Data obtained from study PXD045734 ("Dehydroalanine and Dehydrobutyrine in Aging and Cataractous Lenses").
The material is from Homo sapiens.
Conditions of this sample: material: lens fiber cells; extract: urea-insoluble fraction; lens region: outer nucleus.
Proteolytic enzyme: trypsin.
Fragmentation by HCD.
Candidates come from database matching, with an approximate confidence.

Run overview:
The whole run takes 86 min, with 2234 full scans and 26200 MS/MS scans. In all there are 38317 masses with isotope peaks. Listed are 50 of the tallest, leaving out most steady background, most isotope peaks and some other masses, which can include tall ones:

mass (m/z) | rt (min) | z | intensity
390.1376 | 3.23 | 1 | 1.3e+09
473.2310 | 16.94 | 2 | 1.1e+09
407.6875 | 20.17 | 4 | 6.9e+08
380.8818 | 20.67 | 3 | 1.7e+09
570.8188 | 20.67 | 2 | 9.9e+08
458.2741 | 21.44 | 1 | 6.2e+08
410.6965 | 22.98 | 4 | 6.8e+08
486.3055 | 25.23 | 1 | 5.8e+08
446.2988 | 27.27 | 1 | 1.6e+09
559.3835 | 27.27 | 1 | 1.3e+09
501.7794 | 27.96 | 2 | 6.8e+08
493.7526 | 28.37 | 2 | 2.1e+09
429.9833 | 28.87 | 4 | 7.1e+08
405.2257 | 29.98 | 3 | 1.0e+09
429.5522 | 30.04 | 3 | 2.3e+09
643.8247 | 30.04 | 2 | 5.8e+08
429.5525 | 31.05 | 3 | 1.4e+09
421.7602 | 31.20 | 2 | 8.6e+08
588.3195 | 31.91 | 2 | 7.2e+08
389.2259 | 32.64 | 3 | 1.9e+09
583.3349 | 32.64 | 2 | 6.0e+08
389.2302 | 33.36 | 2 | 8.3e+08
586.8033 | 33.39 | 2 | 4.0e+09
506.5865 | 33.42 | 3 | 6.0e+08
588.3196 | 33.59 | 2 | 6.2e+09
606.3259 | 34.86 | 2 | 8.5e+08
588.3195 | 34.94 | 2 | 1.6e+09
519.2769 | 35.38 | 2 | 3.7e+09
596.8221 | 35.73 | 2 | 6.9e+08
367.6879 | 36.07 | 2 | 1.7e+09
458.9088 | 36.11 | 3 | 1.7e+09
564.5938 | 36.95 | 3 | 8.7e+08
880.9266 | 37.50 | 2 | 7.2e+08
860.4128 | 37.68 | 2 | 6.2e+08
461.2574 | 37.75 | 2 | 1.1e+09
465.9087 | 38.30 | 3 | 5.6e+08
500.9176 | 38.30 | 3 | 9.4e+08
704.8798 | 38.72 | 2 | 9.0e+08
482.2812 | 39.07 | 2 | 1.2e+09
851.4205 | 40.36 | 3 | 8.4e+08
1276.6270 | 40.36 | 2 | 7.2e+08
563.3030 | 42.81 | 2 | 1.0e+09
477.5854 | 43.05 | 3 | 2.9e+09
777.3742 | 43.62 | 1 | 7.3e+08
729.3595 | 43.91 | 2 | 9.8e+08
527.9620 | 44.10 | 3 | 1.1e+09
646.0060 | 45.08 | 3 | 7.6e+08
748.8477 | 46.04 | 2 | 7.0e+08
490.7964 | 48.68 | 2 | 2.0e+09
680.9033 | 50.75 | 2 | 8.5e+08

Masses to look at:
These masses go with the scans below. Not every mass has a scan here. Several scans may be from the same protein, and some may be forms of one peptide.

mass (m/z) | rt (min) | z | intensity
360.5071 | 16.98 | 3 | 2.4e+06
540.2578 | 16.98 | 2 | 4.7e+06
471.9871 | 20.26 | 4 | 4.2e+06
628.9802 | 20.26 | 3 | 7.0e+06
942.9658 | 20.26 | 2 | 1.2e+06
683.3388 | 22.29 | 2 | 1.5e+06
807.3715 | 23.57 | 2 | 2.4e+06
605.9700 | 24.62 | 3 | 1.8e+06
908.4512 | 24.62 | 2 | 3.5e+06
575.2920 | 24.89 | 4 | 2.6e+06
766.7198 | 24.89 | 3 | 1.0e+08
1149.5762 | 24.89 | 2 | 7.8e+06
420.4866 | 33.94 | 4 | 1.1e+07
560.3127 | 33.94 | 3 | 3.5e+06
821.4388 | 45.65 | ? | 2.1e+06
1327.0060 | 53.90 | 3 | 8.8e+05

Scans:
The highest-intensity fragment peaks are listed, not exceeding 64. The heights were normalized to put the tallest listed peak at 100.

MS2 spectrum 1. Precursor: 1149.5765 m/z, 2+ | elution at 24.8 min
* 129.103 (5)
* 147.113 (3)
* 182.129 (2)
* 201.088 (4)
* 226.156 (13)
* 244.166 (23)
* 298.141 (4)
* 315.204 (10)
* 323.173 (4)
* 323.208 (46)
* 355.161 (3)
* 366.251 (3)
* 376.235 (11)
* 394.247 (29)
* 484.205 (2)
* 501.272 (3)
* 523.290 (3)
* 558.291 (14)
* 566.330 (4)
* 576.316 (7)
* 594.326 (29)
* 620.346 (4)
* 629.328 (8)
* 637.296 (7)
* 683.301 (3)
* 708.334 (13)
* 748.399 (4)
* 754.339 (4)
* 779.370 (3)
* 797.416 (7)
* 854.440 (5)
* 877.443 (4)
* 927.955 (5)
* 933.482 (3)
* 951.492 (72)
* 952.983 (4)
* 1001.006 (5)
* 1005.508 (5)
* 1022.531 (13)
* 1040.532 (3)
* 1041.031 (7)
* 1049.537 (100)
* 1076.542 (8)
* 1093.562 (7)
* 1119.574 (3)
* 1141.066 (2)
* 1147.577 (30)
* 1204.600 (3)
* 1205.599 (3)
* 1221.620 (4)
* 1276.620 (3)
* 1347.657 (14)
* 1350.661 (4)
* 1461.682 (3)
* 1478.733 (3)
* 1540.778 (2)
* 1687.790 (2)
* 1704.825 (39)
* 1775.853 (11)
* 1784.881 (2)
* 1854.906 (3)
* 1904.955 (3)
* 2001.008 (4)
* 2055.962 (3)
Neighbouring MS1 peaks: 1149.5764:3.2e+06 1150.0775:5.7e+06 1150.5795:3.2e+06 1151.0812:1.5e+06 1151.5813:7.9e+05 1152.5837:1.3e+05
Matched peaks: 147.113 -> y1, 244.166 -> y2, 315.204 -> y3, 501.272 -> y5, 558.291 -> y6, 629.328 -> y7, 797.416 -> y9, 854.440 -> y10, 951.492 -> y11, 1022.531 -> y12, 1093.562 -> y13, 1221.620 -> y14, 1350.661 -> y15, 1478.733 -> y16, 1704.825 -> y18, 1775.853 -> y19, 2001.008 -> y21, 1001.006 -> y21++, 1049.537 -> y22++, 201.088 -> b2, 298.141 -> b3, 523.290 -> b5, 594.326 -> b6, 1276.620 -> b12, 1347.657 -> b13, 1854.906 -> b20, 927.955 -> b20++, 129.103 -> y1-H2O, 226.156 -> y2-H2O, 933.482 -> y11-H2O, 1005.508 -> y12-NH3, 1076.542 -> y13-NH3, 1204.600 -> y14-NH3, 1687.790 -> y18-NH3, 1040.532 -> y22-H2O++, 1041.031 -> y22-NH3++, 576.316 -> b6-H2O, 566.330 -> a6, 1141.066 -> precursor-NH3++, 323.173 -> int. APGP, 323.208 -> int. PPK, 355.161 -> int. PEQ, 394.247 -> int. PPKA, 484.205 -> int. PEQE, 620.346 -> int. PPKAPE, 683.301 -> int. PEQEQA, 1205.599 -> y14-NH3 13C
Candidates:
  AEPPKAPEQEQAAPGPAAGGEAPK	0.99
Protein: Brain acid soluble protein 1 (BASP1, P80723)

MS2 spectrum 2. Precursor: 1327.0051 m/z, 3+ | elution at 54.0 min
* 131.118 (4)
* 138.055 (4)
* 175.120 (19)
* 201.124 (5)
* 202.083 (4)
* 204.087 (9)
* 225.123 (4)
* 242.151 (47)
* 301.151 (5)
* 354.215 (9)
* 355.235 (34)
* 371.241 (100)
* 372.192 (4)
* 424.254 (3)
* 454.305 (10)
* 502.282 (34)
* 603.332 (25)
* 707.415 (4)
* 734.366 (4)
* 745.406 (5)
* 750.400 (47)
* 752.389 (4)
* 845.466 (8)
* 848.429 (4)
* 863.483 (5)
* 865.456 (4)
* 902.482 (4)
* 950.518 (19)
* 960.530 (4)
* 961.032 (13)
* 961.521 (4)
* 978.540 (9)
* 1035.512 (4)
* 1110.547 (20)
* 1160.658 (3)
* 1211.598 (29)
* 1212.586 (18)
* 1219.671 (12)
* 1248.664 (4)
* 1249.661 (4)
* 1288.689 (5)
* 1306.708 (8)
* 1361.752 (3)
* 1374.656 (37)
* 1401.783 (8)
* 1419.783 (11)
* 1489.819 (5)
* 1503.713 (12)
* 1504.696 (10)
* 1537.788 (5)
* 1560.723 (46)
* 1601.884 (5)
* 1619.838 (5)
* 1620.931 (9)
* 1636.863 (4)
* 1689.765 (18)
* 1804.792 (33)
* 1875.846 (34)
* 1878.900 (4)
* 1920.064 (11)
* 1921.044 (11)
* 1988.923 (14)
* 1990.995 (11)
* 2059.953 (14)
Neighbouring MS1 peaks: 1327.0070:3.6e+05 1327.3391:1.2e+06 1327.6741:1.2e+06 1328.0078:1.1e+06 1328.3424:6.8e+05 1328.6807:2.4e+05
Matched peaks: 175.120 -> y1, 371.241 -> y3, 502.282 -> y4, 603.332 -> y5, 750.400 -> y6, 863.483 -> y7, 950.518 -> y8, 1110.547 -> y9, 1211.598 -> y10, 1374.656 -> y11, 1503.713 -> y12, 1560.723 -> y13, 1689.765 -> y14, 1804.792 -> y15, 1875.846 -> y16, 1988.923 -> y17, 2059.953 -> y18, 242.151 -> b2, 355.235 -> b3, 454.305 -> b4, 1219.671 -> b11, 1306.708 -> b12, 1419.783 -> b13, 1920.064 -> b18, 960.530 -> b18++, 354.215 -> y3-NH3, 845.466 -> y7-H2O, 225.123 -> b2-NH3, 1288.689 -> b12-H2O, 1401.783 -> b13-H2O, 745.406 -> b14-NH3++, 1601.884 -> b15-H2O, 902.482 -> b17-NH3++, 201.124 -> int. VT, 202.083 -> int. SN, 301.151 -> int. SNV, 372.192 -> int. SNVA
Candidates:
  IQLVTSTPHELSISISNVALADEGEYTC(+57.02)SIFTMPVR	0.99
Protein: Cell adhesion molecule 3 (CADM3, Q8N126)

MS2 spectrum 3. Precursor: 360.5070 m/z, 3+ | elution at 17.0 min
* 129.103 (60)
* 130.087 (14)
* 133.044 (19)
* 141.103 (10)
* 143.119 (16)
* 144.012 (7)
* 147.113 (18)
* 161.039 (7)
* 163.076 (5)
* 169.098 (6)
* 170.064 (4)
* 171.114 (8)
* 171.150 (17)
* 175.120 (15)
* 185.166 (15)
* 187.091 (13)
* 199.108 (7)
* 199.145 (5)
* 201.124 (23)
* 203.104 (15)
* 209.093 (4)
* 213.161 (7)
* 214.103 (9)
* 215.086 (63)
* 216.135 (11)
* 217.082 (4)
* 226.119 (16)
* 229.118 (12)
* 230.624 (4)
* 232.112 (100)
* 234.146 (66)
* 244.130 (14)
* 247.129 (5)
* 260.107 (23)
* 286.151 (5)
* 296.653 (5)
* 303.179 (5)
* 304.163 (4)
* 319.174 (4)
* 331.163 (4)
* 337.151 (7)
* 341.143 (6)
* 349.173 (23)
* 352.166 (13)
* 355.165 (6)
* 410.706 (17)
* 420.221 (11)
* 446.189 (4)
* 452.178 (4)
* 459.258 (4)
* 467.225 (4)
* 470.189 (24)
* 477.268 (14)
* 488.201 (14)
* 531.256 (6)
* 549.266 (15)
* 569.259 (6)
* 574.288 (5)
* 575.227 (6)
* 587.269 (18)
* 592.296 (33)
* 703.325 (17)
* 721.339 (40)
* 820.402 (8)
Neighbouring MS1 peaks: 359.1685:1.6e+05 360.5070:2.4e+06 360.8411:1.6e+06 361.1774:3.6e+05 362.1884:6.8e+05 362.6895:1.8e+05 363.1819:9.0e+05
Matched peaks: 147.113 -> y1, 234.146 -> y2, 349.173 -> y3, 477.268 -> y4, 592.296 -> y5, 296.653 -> y5++, 721.339 -> y6, 820.402 -> y7, 410.706 -> y7++, 260.107 -> b2, 129.103 -> y1-H2O, 130.087 -> y1-NH3, 216.135 -> y2-H2O, 331.163 -> y3-H2O, 459.258 -> y4-H2O, 230.624 -> y4-NH3++, 574.288 -> y5-H2O, 703.325 -> y6-H2O, 352.166 -> y6-H2O++, 133.044 -> a1, 232.112 -> a2, 171.150 -> int. VV-CO, 199.145 -> int. VV, 201.124 -> int. VE-CO, 229.118 -> int. VE, 244.130 -> int. DK, 446.189 -> int. DKN(+0.98)S, 488.201 -> int. EDKN(+0.98)
Candidates:
  C(+57.02)VVEDKN(+0.98)SK	0.99
Protein: Limbic system-associated membrane protein (LSAMP, Q13449)

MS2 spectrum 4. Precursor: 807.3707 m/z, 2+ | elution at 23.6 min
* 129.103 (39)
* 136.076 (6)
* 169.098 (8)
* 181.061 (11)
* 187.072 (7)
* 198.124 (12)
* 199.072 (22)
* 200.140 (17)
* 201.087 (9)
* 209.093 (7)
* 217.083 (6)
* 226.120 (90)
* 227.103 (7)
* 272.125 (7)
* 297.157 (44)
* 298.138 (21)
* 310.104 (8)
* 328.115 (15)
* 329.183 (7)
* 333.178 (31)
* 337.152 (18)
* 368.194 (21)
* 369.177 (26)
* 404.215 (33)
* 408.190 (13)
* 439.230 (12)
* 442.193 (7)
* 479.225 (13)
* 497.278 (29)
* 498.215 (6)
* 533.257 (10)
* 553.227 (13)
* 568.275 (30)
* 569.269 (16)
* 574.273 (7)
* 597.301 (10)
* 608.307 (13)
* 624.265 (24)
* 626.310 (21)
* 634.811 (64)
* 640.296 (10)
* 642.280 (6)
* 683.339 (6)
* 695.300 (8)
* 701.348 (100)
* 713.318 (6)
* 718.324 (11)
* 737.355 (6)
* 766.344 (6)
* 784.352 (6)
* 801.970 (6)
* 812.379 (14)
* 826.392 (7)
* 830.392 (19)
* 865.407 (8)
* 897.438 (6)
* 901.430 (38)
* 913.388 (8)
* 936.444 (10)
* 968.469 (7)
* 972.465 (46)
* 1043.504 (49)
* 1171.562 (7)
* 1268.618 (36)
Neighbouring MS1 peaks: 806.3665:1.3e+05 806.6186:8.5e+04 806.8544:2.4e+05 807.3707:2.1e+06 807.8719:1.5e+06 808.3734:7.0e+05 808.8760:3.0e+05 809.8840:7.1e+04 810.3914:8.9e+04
Matched peaks: 333.178 -> y3, 404.215 -> y4, 533.257 -> y5, 701.348 -> y7, 830.392 -> y8, 901.430 -> y9, 972.465 -> y10, 1043.504 -> y11, 1171.562 -> y12, 1268.618 -> y13, 634.811 -> y13++, 217.083 -> b2, 642.280 -> b6, 713.318 -> b7, 784.352 -> b8, 913.388 -> b9, 187.072 -> y2-H2O, 683.339 -> y7-H2O, 812.379 -> y8-H2O, 199.072 -> b2-H2O, 328.115 -> b3-H2O, 553.227 -> b5-H2O, 624.265 -> b6-H2O, 695.300 -> b7-H2O, 766.344 -> b8-H2O, 169.098 -> int. PA, 198.124 -> int. PQ-CO, 200.140 -> int. AK, 201.087 -> int. AE, 209.093 -> int. EP-H2O, 226.120 -> int. PQ, 227.103 -> int. EP, 272.125 -> int. AAE, 297.157 -> int. PQA, 298.138 -> int. AEP, 329.183 -> int. EAK, 368.194 -> int. PQAA, 369.177 -> int. AAEP, 439.230 -> int. PQAAA, 442.193 -> int. SEPQ, 568.275 -> int. PQAAAE
Candidates:
  ESEPQAAAEPAEAKEG	0.99
Protein: Brain acid soluble protein 1 (BASP1, P80723)

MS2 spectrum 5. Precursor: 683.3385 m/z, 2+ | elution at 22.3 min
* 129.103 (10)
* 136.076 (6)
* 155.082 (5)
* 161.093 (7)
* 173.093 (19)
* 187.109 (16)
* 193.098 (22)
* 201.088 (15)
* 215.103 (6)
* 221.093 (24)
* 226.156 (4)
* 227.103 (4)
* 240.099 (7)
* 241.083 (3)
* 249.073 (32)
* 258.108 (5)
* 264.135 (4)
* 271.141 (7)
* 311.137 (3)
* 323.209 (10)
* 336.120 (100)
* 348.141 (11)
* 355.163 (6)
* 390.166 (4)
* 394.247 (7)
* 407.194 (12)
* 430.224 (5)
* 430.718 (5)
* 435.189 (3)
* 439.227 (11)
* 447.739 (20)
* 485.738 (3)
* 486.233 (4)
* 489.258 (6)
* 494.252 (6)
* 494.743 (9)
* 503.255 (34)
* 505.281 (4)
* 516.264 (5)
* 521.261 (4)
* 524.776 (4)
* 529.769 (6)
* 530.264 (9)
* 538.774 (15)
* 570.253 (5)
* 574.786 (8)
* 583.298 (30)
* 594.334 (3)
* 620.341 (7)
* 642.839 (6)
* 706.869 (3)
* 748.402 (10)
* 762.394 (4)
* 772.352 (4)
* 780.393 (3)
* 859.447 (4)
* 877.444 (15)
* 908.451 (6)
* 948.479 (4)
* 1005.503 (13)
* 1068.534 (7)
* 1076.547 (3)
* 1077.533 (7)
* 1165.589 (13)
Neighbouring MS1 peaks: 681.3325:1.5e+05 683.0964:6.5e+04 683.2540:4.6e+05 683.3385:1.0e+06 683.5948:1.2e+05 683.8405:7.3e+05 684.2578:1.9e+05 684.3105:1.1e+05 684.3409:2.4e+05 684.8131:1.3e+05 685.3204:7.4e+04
Against scan 1, the neutral mass is about 932.48 Da lighter. Shared peaks include that scan's b2 and b6. Moved by the same mass, divided by the ion's charge: scan 1's y18 to 772.352 (y7 here), y21 to 1068.534 (y10 here), y22++ to 583.298 (y11++ here).
Matched peaks: 161.093 -> y2, 772.352 -> y7, 1068.534 -> y10, 1165.589 -> y11, 583.298 -> y11++, 201.088 -> b2, 594.334 -> b6, 948.479 -> b9, 1077.533 -> b10, 271.141 -> y3-H2O, 574.786 -> y11-NH3++, 505.281 -> b5-H2O, 530.264 -> b10-H2O++, 173.093 -> a2
Candidates:
  AEPPKAPEQEQAA	0.99
Protein: Brain acid soluble protein 1 (BASP1, P80723)

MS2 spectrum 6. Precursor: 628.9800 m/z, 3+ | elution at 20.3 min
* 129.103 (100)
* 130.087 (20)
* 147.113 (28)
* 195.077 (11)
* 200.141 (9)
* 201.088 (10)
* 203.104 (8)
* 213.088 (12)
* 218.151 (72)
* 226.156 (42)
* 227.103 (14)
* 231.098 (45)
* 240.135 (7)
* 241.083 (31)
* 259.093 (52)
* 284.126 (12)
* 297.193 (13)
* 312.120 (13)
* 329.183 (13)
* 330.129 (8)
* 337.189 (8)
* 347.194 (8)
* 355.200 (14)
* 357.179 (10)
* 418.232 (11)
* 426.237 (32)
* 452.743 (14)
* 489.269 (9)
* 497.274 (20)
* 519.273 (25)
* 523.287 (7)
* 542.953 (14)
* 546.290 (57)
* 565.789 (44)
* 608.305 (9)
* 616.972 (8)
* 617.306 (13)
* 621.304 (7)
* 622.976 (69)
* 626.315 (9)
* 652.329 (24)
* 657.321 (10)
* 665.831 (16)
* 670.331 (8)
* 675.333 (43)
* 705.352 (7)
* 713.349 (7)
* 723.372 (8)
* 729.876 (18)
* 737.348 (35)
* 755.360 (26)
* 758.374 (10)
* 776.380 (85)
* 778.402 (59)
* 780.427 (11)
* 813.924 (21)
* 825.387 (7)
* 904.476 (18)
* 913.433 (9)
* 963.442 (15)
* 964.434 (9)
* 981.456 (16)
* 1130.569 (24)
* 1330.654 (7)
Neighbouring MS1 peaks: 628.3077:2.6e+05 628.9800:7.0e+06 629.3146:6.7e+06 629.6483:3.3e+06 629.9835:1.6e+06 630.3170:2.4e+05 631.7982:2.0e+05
Matched peaks: 147.113 -> y1, 218.151 -> y2, 347.194 -> y3, 418.232 -> y4, 489.269 -> y5, 546.290 -> y6, 675.333 -> y7, 776.380 -> y8, 904.476 -> y9, 452.743 -> y9++, 1130.569 -> y11, 565.789 -> y11++, 1330.654 -> y13, 665.831 -> y13++, 729.876 -> y14++, 778.402 -> y15++, 519.273 -> y15+++, 813.924 -> y16++, 542.953 -> y16+++, 259.093 -> b2, 330.129 -> b3, 626.315 -> b6, 755.360 -> b7, 981.456 -> b9, 670.331 -> b12++, 129.103 -> y1-H2O, 130.087 -> y1-NH3, 200.141 -> y2-H2O, 329.183 -> y3-H2O, 657.321 -> y7-H2O, 758.374 -> y8-H2O, 621.304 -> y12-H2O++, 241.083 -> b2-H2O, 312.120 -> b3-H2O, 608.305 -> b6-H2O, 737.348 -> b7-H2O, 963.442 -> b9-H2O, 964.434 -> b9-NH3, 825.387 -> b16-H2O++, 231.098 -> a2, 622.976 -> precursor-H2O+++, 201.088 -> int. EA, 226.156 -> int. PK, 227.103 -> int. EP, 297.193 -> int. APK, 337.189 -> int. PEK-H2O, 355.200 -> int. PEK, 426.237 -> int. EAPK, 523.287 -> int. PKAEP, 652.329 -> int. PKAEPE
Candidates:
  EEAPKAEPEKTEGAAEAK	0.99
Protein: Brain acid soluble protein 1 (BASP1, P80723)

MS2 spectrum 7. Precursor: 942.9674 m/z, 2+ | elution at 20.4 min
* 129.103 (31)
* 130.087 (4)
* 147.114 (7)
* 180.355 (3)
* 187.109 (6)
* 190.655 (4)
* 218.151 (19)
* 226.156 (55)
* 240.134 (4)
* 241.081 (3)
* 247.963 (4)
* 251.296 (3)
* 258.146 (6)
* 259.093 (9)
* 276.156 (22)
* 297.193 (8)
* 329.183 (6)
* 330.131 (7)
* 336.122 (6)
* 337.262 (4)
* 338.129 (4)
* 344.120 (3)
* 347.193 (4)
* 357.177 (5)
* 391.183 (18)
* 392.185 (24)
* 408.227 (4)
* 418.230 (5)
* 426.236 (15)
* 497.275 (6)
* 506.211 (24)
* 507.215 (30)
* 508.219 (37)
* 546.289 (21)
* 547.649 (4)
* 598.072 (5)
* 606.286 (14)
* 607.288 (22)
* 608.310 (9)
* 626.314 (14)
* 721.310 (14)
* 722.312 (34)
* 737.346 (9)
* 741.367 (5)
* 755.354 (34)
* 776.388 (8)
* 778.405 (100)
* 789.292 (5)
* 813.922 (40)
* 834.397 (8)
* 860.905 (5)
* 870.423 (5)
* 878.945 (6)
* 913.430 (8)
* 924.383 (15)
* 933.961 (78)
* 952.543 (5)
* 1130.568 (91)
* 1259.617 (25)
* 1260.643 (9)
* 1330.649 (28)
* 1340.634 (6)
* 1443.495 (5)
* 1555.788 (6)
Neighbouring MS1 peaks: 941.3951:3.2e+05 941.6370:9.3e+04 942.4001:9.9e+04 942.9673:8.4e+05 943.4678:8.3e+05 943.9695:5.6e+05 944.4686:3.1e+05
Same neutral mass as scan 6, in a different charge state and at about the same time. Recurring here: scan 6's y3, y4, y6, y8, y11, y13, y15++ and y16++.
Matched peaks: 147.114 -> y1, 218.151 -> y2, 347.193 -> y3, 418.230 -> y4, 546.289 -> y6, 776.388 -> y8, 1130.568 -> y11, 1259.617 -> y12, 1330.649 -> y13, 1555.788 -> y15, 778.405 -> y15++, 813.922 -> y16++, 259.093 -> b2, 330.131 -> b3, 626.314 -> b6, 755.354 -> b7, 834.397 -> b16++, 129.103 -> y1-H2O, 130.087 -> y1-NH3, 329.183 -> y3-H2O, 241.081 -> b2-H2O, 608.310 -> b6-H2O, 737.346 -> b7-H2O, 860.905 -> b17-H2O++, 933.961 -> precursor-H2O++, 226.156 -> int. PK, 240.134 -> int. EK-H2O, 258.146 -> int. EK, 297.193 -> int. APK, 426.236 -> int. EAPK
Candidates:
  EEAPKAEPEKTEGAAEAK	0.99
Protein: Brain acid soluble protein 1 (BASP1, P80723)

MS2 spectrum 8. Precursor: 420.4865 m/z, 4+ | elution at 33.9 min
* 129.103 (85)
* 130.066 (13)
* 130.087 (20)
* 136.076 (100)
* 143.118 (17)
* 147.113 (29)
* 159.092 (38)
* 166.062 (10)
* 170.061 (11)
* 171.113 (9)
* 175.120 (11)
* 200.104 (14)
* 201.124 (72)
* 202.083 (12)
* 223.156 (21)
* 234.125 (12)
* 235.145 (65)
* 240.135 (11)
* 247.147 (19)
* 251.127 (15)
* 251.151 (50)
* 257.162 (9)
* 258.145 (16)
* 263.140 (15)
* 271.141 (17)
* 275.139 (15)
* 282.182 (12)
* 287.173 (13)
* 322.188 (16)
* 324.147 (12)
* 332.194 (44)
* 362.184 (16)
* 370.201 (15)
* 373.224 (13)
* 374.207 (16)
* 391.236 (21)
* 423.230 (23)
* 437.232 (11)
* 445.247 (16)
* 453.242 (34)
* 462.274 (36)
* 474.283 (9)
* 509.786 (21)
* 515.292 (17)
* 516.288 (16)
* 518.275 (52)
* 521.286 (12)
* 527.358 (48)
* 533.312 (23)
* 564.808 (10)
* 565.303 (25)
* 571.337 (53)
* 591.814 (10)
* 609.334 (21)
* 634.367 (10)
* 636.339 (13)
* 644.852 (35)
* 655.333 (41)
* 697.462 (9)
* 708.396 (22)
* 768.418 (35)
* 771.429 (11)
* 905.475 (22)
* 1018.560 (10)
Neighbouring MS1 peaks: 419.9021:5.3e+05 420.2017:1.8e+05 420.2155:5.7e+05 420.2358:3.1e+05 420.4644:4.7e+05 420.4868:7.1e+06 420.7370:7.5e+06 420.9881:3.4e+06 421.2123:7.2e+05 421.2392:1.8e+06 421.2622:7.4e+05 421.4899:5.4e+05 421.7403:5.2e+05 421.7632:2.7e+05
Matched peaks: 147.113 -> y1, 332.194 -> y3, 518.275 -> y4, 655.333 -> y5, 768.418 -> y6, 905.475 -> y7, 453.242 -> y7++, 1018.560 -> y8, 509.786 -> y8++, 609.334 -> y10++, 644.852 -> y11++, 391.236 -> b3, 462.274 -> b4, 533.312 -> b5, 129.103 -> y1-H2O, 130.087 -> y1-NH3, 257.162 -> y2-H2O, 258.145 -> y2-NH3, 251.127 -> y4-NH3++, 565.303 -> y9-NH3++, 636.339 -> y11-NH3++, 275.139 -> b2-NH3, 373.224 -> b3-H2O, 374.207 -> b3-NH3, 445.247 -> b4-NH3, 516.288 -> b5-NH3, 143.118 -> int. VA-CO, 171.113 -> int. VA, 200.104 -> int. AQ, 223.156 -> int. LH-CO, 235.145 -> int. YV-CO, 251.151 -> int. LH, 263.140 -> int. YV, 271.141 -> int. AAQ, 324.147 -> int. HW, 437.232 -> int. LHW, 136.076 -> immonium Y, 159.092 -> immonium W
Candidates:
  KYVAAQLHLHWGQK	0.99
Protein: Carbonic anhydrase 14 (CA14, Q9ULX7)

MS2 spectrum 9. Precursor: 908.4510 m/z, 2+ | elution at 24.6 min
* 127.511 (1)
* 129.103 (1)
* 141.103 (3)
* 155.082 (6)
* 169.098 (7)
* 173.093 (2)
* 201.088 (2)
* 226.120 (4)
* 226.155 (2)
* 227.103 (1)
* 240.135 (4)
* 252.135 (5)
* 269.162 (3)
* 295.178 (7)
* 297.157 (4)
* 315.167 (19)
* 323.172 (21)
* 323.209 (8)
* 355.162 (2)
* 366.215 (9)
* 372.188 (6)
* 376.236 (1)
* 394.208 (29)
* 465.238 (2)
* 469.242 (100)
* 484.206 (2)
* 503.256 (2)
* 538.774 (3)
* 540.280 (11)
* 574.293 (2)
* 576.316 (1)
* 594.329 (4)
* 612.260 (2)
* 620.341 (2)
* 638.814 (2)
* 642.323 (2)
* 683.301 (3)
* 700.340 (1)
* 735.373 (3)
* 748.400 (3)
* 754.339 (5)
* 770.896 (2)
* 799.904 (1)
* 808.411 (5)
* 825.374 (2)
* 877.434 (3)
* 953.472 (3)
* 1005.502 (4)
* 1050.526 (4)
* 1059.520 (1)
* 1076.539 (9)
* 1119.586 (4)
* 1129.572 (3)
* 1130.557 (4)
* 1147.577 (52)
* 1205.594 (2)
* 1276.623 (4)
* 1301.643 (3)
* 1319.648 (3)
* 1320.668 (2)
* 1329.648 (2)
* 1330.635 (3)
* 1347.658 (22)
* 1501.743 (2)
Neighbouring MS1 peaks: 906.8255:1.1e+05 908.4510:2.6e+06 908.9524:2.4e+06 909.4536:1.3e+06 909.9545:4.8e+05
Against scan 5, the neutral mass is about 450.23 Da heavier. The peaks in common include scan 5's b2 and b6. Shifted by that mass, divided by the ion's charge: that scan's y11++ to 808.411 (y17++ here).
Matched peaks: 315.167 -> y4, 372.188 -> y5, 469.242 -> y6, 540.280 -> y7, 808.411 -> y17++, 201.088 -> b2, 594.329 -> b6, 1205.594 -> b11, 1276.623 -> b12, 638.814 -> b12++, 1347.658 -> b13, 1501.743 -> b15, 799.904 -> b16++, 297.157 -> y4-H2O, 576.316 -> b6-H2O, 1059.520 -> b10-H2O, 1329.648 -> b13-H2O, 1330.635 -> b13-NH3, 173.093 -> a2, 141.103 -> int. AP-CO, 155.082 -> int. PG, 169.098 -> int. AP, 226.120 -> int. APG, 226.155 -> int. PK, 227.103 -> int. EP, 240.135 -> int. AAP, 252.135 -> int. PGP, 323.172 -> int. APGP, 323.209 -> int. PPK, 355.162 -> int. PEQ, 394.208 -> int. PGPAA, 484.206 -> int. PEQE, 612.260 -> int. PEQEQ, 620.341 -> int. PPKAPE, 683.301 -> int. PEQEQA
Candidates:
  AEPPKAPEQEQAAPGPAAG	0.85
Protein: Brain acid soluble protein 1 (BASP1, P80723)

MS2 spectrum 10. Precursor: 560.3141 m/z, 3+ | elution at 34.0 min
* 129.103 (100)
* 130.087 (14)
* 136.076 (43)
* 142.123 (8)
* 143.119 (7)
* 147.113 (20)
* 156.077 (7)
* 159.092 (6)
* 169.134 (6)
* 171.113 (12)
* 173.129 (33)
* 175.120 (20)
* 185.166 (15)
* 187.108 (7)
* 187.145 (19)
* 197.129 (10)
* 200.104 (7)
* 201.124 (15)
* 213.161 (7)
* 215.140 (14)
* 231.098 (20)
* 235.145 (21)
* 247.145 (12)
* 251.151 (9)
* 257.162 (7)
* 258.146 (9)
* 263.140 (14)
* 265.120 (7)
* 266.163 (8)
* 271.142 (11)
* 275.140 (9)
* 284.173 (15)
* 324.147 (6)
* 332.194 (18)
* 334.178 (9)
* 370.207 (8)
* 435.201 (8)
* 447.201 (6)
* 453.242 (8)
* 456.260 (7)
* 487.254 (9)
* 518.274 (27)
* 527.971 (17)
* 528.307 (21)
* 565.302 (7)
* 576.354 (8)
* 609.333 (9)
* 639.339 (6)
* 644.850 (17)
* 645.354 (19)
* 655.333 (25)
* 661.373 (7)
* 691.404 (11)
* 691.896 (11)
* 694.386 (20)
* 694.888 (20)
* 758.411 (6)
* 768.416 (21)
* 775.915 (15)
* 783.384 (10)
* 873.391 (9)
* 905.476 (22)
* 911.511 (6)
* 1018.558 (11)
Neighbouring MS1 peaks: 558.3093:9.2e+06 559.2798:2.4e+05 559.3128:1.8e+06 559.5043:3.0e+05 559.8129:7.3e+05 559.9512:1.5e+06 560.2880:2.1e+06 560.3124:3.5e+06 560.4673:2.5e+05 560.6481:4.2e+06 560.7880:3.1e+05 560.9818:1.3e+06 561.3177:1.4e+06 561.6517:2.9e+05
Same neutral mass as scan 8, in a different charge state and at about the same time. The peaks in common include scan 8's y4, y5, y6, y7, y7++, y8, y10++ and y11++.
Matched peaks: 147.113 -> y1, 332.194 -> y3, 518.274 -> y4, 655.333 -> y5, 768.416 -> y6, 905.476 -> y7, 453.242 -> y7++, 1018.558 -> y8, 609.333 -> y10++, 644.850 -> y11++, 694.386 -> y12++, 775.915 -> y13++, 661.373 -> b6, 911.511 -> b8, 456.260 -> b8++, 129.103 -> y1-H2O, 130.087 -> y1-NH3, 257.162 -> y2-H2O, 258.146 -> y2-NH3, 565.302 -> y9-NH3++, 275.140 -> b2-NH3, 271.142 -> int. AAQ, 334.178 -> int. YVA, 370.207 -> int. VAAQ, 136.076 -> immonium Y, 159.092 -> immonium W, 645.354 -> y11++ 13C, 694.888 -> y12++ 13C
Candidates:
  KYVAAQLHLHWGQK	0.99
Protein: Carbonic anhydrase 14 (CA14, Q9ULX7)

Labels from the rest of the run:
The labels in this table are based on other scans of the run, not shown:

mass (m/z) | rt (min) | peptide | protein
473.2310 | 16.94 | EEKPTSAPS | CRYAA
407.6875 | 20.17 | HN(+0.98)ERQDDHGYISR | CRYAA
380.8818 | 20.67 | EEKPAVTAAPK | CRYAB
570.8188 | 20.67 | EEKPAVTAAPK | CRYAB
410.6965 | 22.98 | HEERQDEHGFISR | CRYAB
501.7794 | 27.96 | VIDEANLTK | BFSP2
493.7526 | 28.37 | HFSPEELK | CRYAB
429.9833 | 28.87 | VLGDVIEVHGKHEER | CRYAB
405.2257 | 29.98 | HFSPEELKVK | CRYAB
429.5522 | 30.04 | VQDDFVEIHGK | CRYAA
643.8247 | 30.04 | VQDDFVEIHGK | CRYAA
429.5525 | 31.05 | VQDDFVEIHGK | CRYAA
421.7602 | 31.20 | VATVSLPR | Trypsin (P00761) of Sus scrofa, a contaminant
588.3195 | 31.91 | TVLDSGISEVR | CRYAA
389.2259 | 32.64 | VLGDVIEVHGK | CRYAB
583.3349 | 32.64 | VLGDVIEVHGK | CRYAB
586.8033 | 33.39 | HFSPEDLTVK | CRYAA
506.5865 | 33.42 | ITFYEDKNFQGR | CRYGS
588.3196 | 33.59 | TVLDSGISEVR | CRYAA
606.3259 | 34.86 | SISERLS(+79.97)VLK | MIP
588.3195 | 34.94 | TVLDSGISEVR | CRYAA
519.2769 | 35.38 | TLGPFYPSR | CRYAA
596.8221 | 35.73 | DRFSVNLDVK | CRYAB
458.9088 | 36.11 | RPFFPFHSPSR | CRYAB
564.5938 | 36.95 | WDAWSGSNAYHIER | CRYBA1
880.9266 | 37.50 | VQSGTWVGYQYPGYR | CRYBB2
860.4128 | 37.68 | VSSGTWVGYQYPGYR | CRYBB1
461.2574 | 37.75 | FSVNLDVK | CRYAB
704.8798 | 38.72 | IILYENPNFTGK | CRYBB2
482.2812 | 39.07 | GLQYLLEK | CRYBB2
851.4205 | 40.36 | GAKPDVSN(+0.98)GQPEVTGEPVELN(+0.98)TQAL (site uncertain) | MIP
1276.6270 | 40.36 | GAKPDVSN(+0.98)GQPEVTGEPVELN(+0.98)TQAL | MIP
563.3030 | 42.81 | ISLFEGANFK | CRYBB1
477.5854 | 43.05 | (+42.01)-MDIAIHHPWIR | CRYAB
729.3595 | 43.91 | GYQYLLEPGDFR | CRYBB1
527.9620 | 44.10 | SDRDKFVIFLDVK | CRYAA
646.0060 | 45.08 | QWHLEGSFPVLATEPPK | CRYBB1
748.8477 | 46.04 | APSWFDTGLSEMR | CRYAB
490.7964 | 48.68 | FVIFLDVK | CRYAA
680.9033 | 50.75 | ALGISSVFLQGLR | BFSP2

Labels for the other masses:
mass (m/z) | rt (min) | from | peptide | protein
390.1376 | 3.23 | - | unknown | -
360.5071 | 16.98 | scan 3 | C(+57.02)VVEDKN(+0.98)SK | LSAMP
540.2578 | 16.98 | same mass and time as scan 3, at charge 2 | C(+57.02)VVEDKN(+0.98)SK | LSAMP
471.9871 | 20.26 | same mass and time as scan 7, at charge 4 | EEAPKAEPEKTEGAAEAK | BASP1
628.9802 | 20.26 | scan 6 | EEAPKAEPEKTEGAAEAK | BASP1
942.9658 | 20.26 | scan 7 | EEAPKAEPEKTEGAAEAK | BASP1
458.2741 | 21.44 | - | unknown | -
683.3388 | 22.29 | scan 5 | AEPPKAPEQEQAA | BASP1
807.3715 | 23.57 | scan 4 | ESEPQAAAEPAEAKEG | BASP1
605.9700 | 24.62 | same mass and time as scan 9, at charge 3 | AEPPKAPEQEQAAPGPAAG | BASP1
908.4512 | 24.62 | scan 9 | AEPPKAPEQEQAAPGPAAG | BASP1
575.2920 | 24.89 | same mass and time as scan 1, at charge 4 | AEPPKAPEQEQAAPGPAAGGEAPK | BASP1
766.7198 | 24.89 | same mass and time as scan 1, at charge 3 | AEPPKAPEQEQAAPGPAAGGEAPK | BASP1
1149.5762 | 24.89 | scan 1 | AEPPKAPEQEQAAPGPAAGGEAPK | BASP1
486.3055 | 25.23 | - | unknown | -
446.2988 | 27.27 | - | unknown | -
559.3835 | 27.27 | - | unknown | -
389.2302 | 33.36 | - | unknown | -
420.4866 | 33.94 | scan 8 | KYVAAQLHLHWGQK | CA14
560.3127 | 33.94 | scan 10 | KYVAAQLHLHWGQK | CA14
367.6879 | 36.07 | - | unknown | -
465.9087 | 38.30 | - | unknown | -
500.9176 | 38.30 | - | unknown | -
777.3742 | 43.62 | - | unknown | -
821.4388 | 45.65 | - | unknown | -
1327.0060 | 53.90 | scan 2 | IQLVTSTPHELSISISNVALADEGEYTC(+57.02)SIFTMPVR | CADM3

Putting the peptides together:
- Scans 1, 4, 5, 6, 7 and 9: 5 peptides of Brain acid soluble protein 1 (BASP1, P80723). These scans cover residues 39-54 and 80-121 of its 227 residues.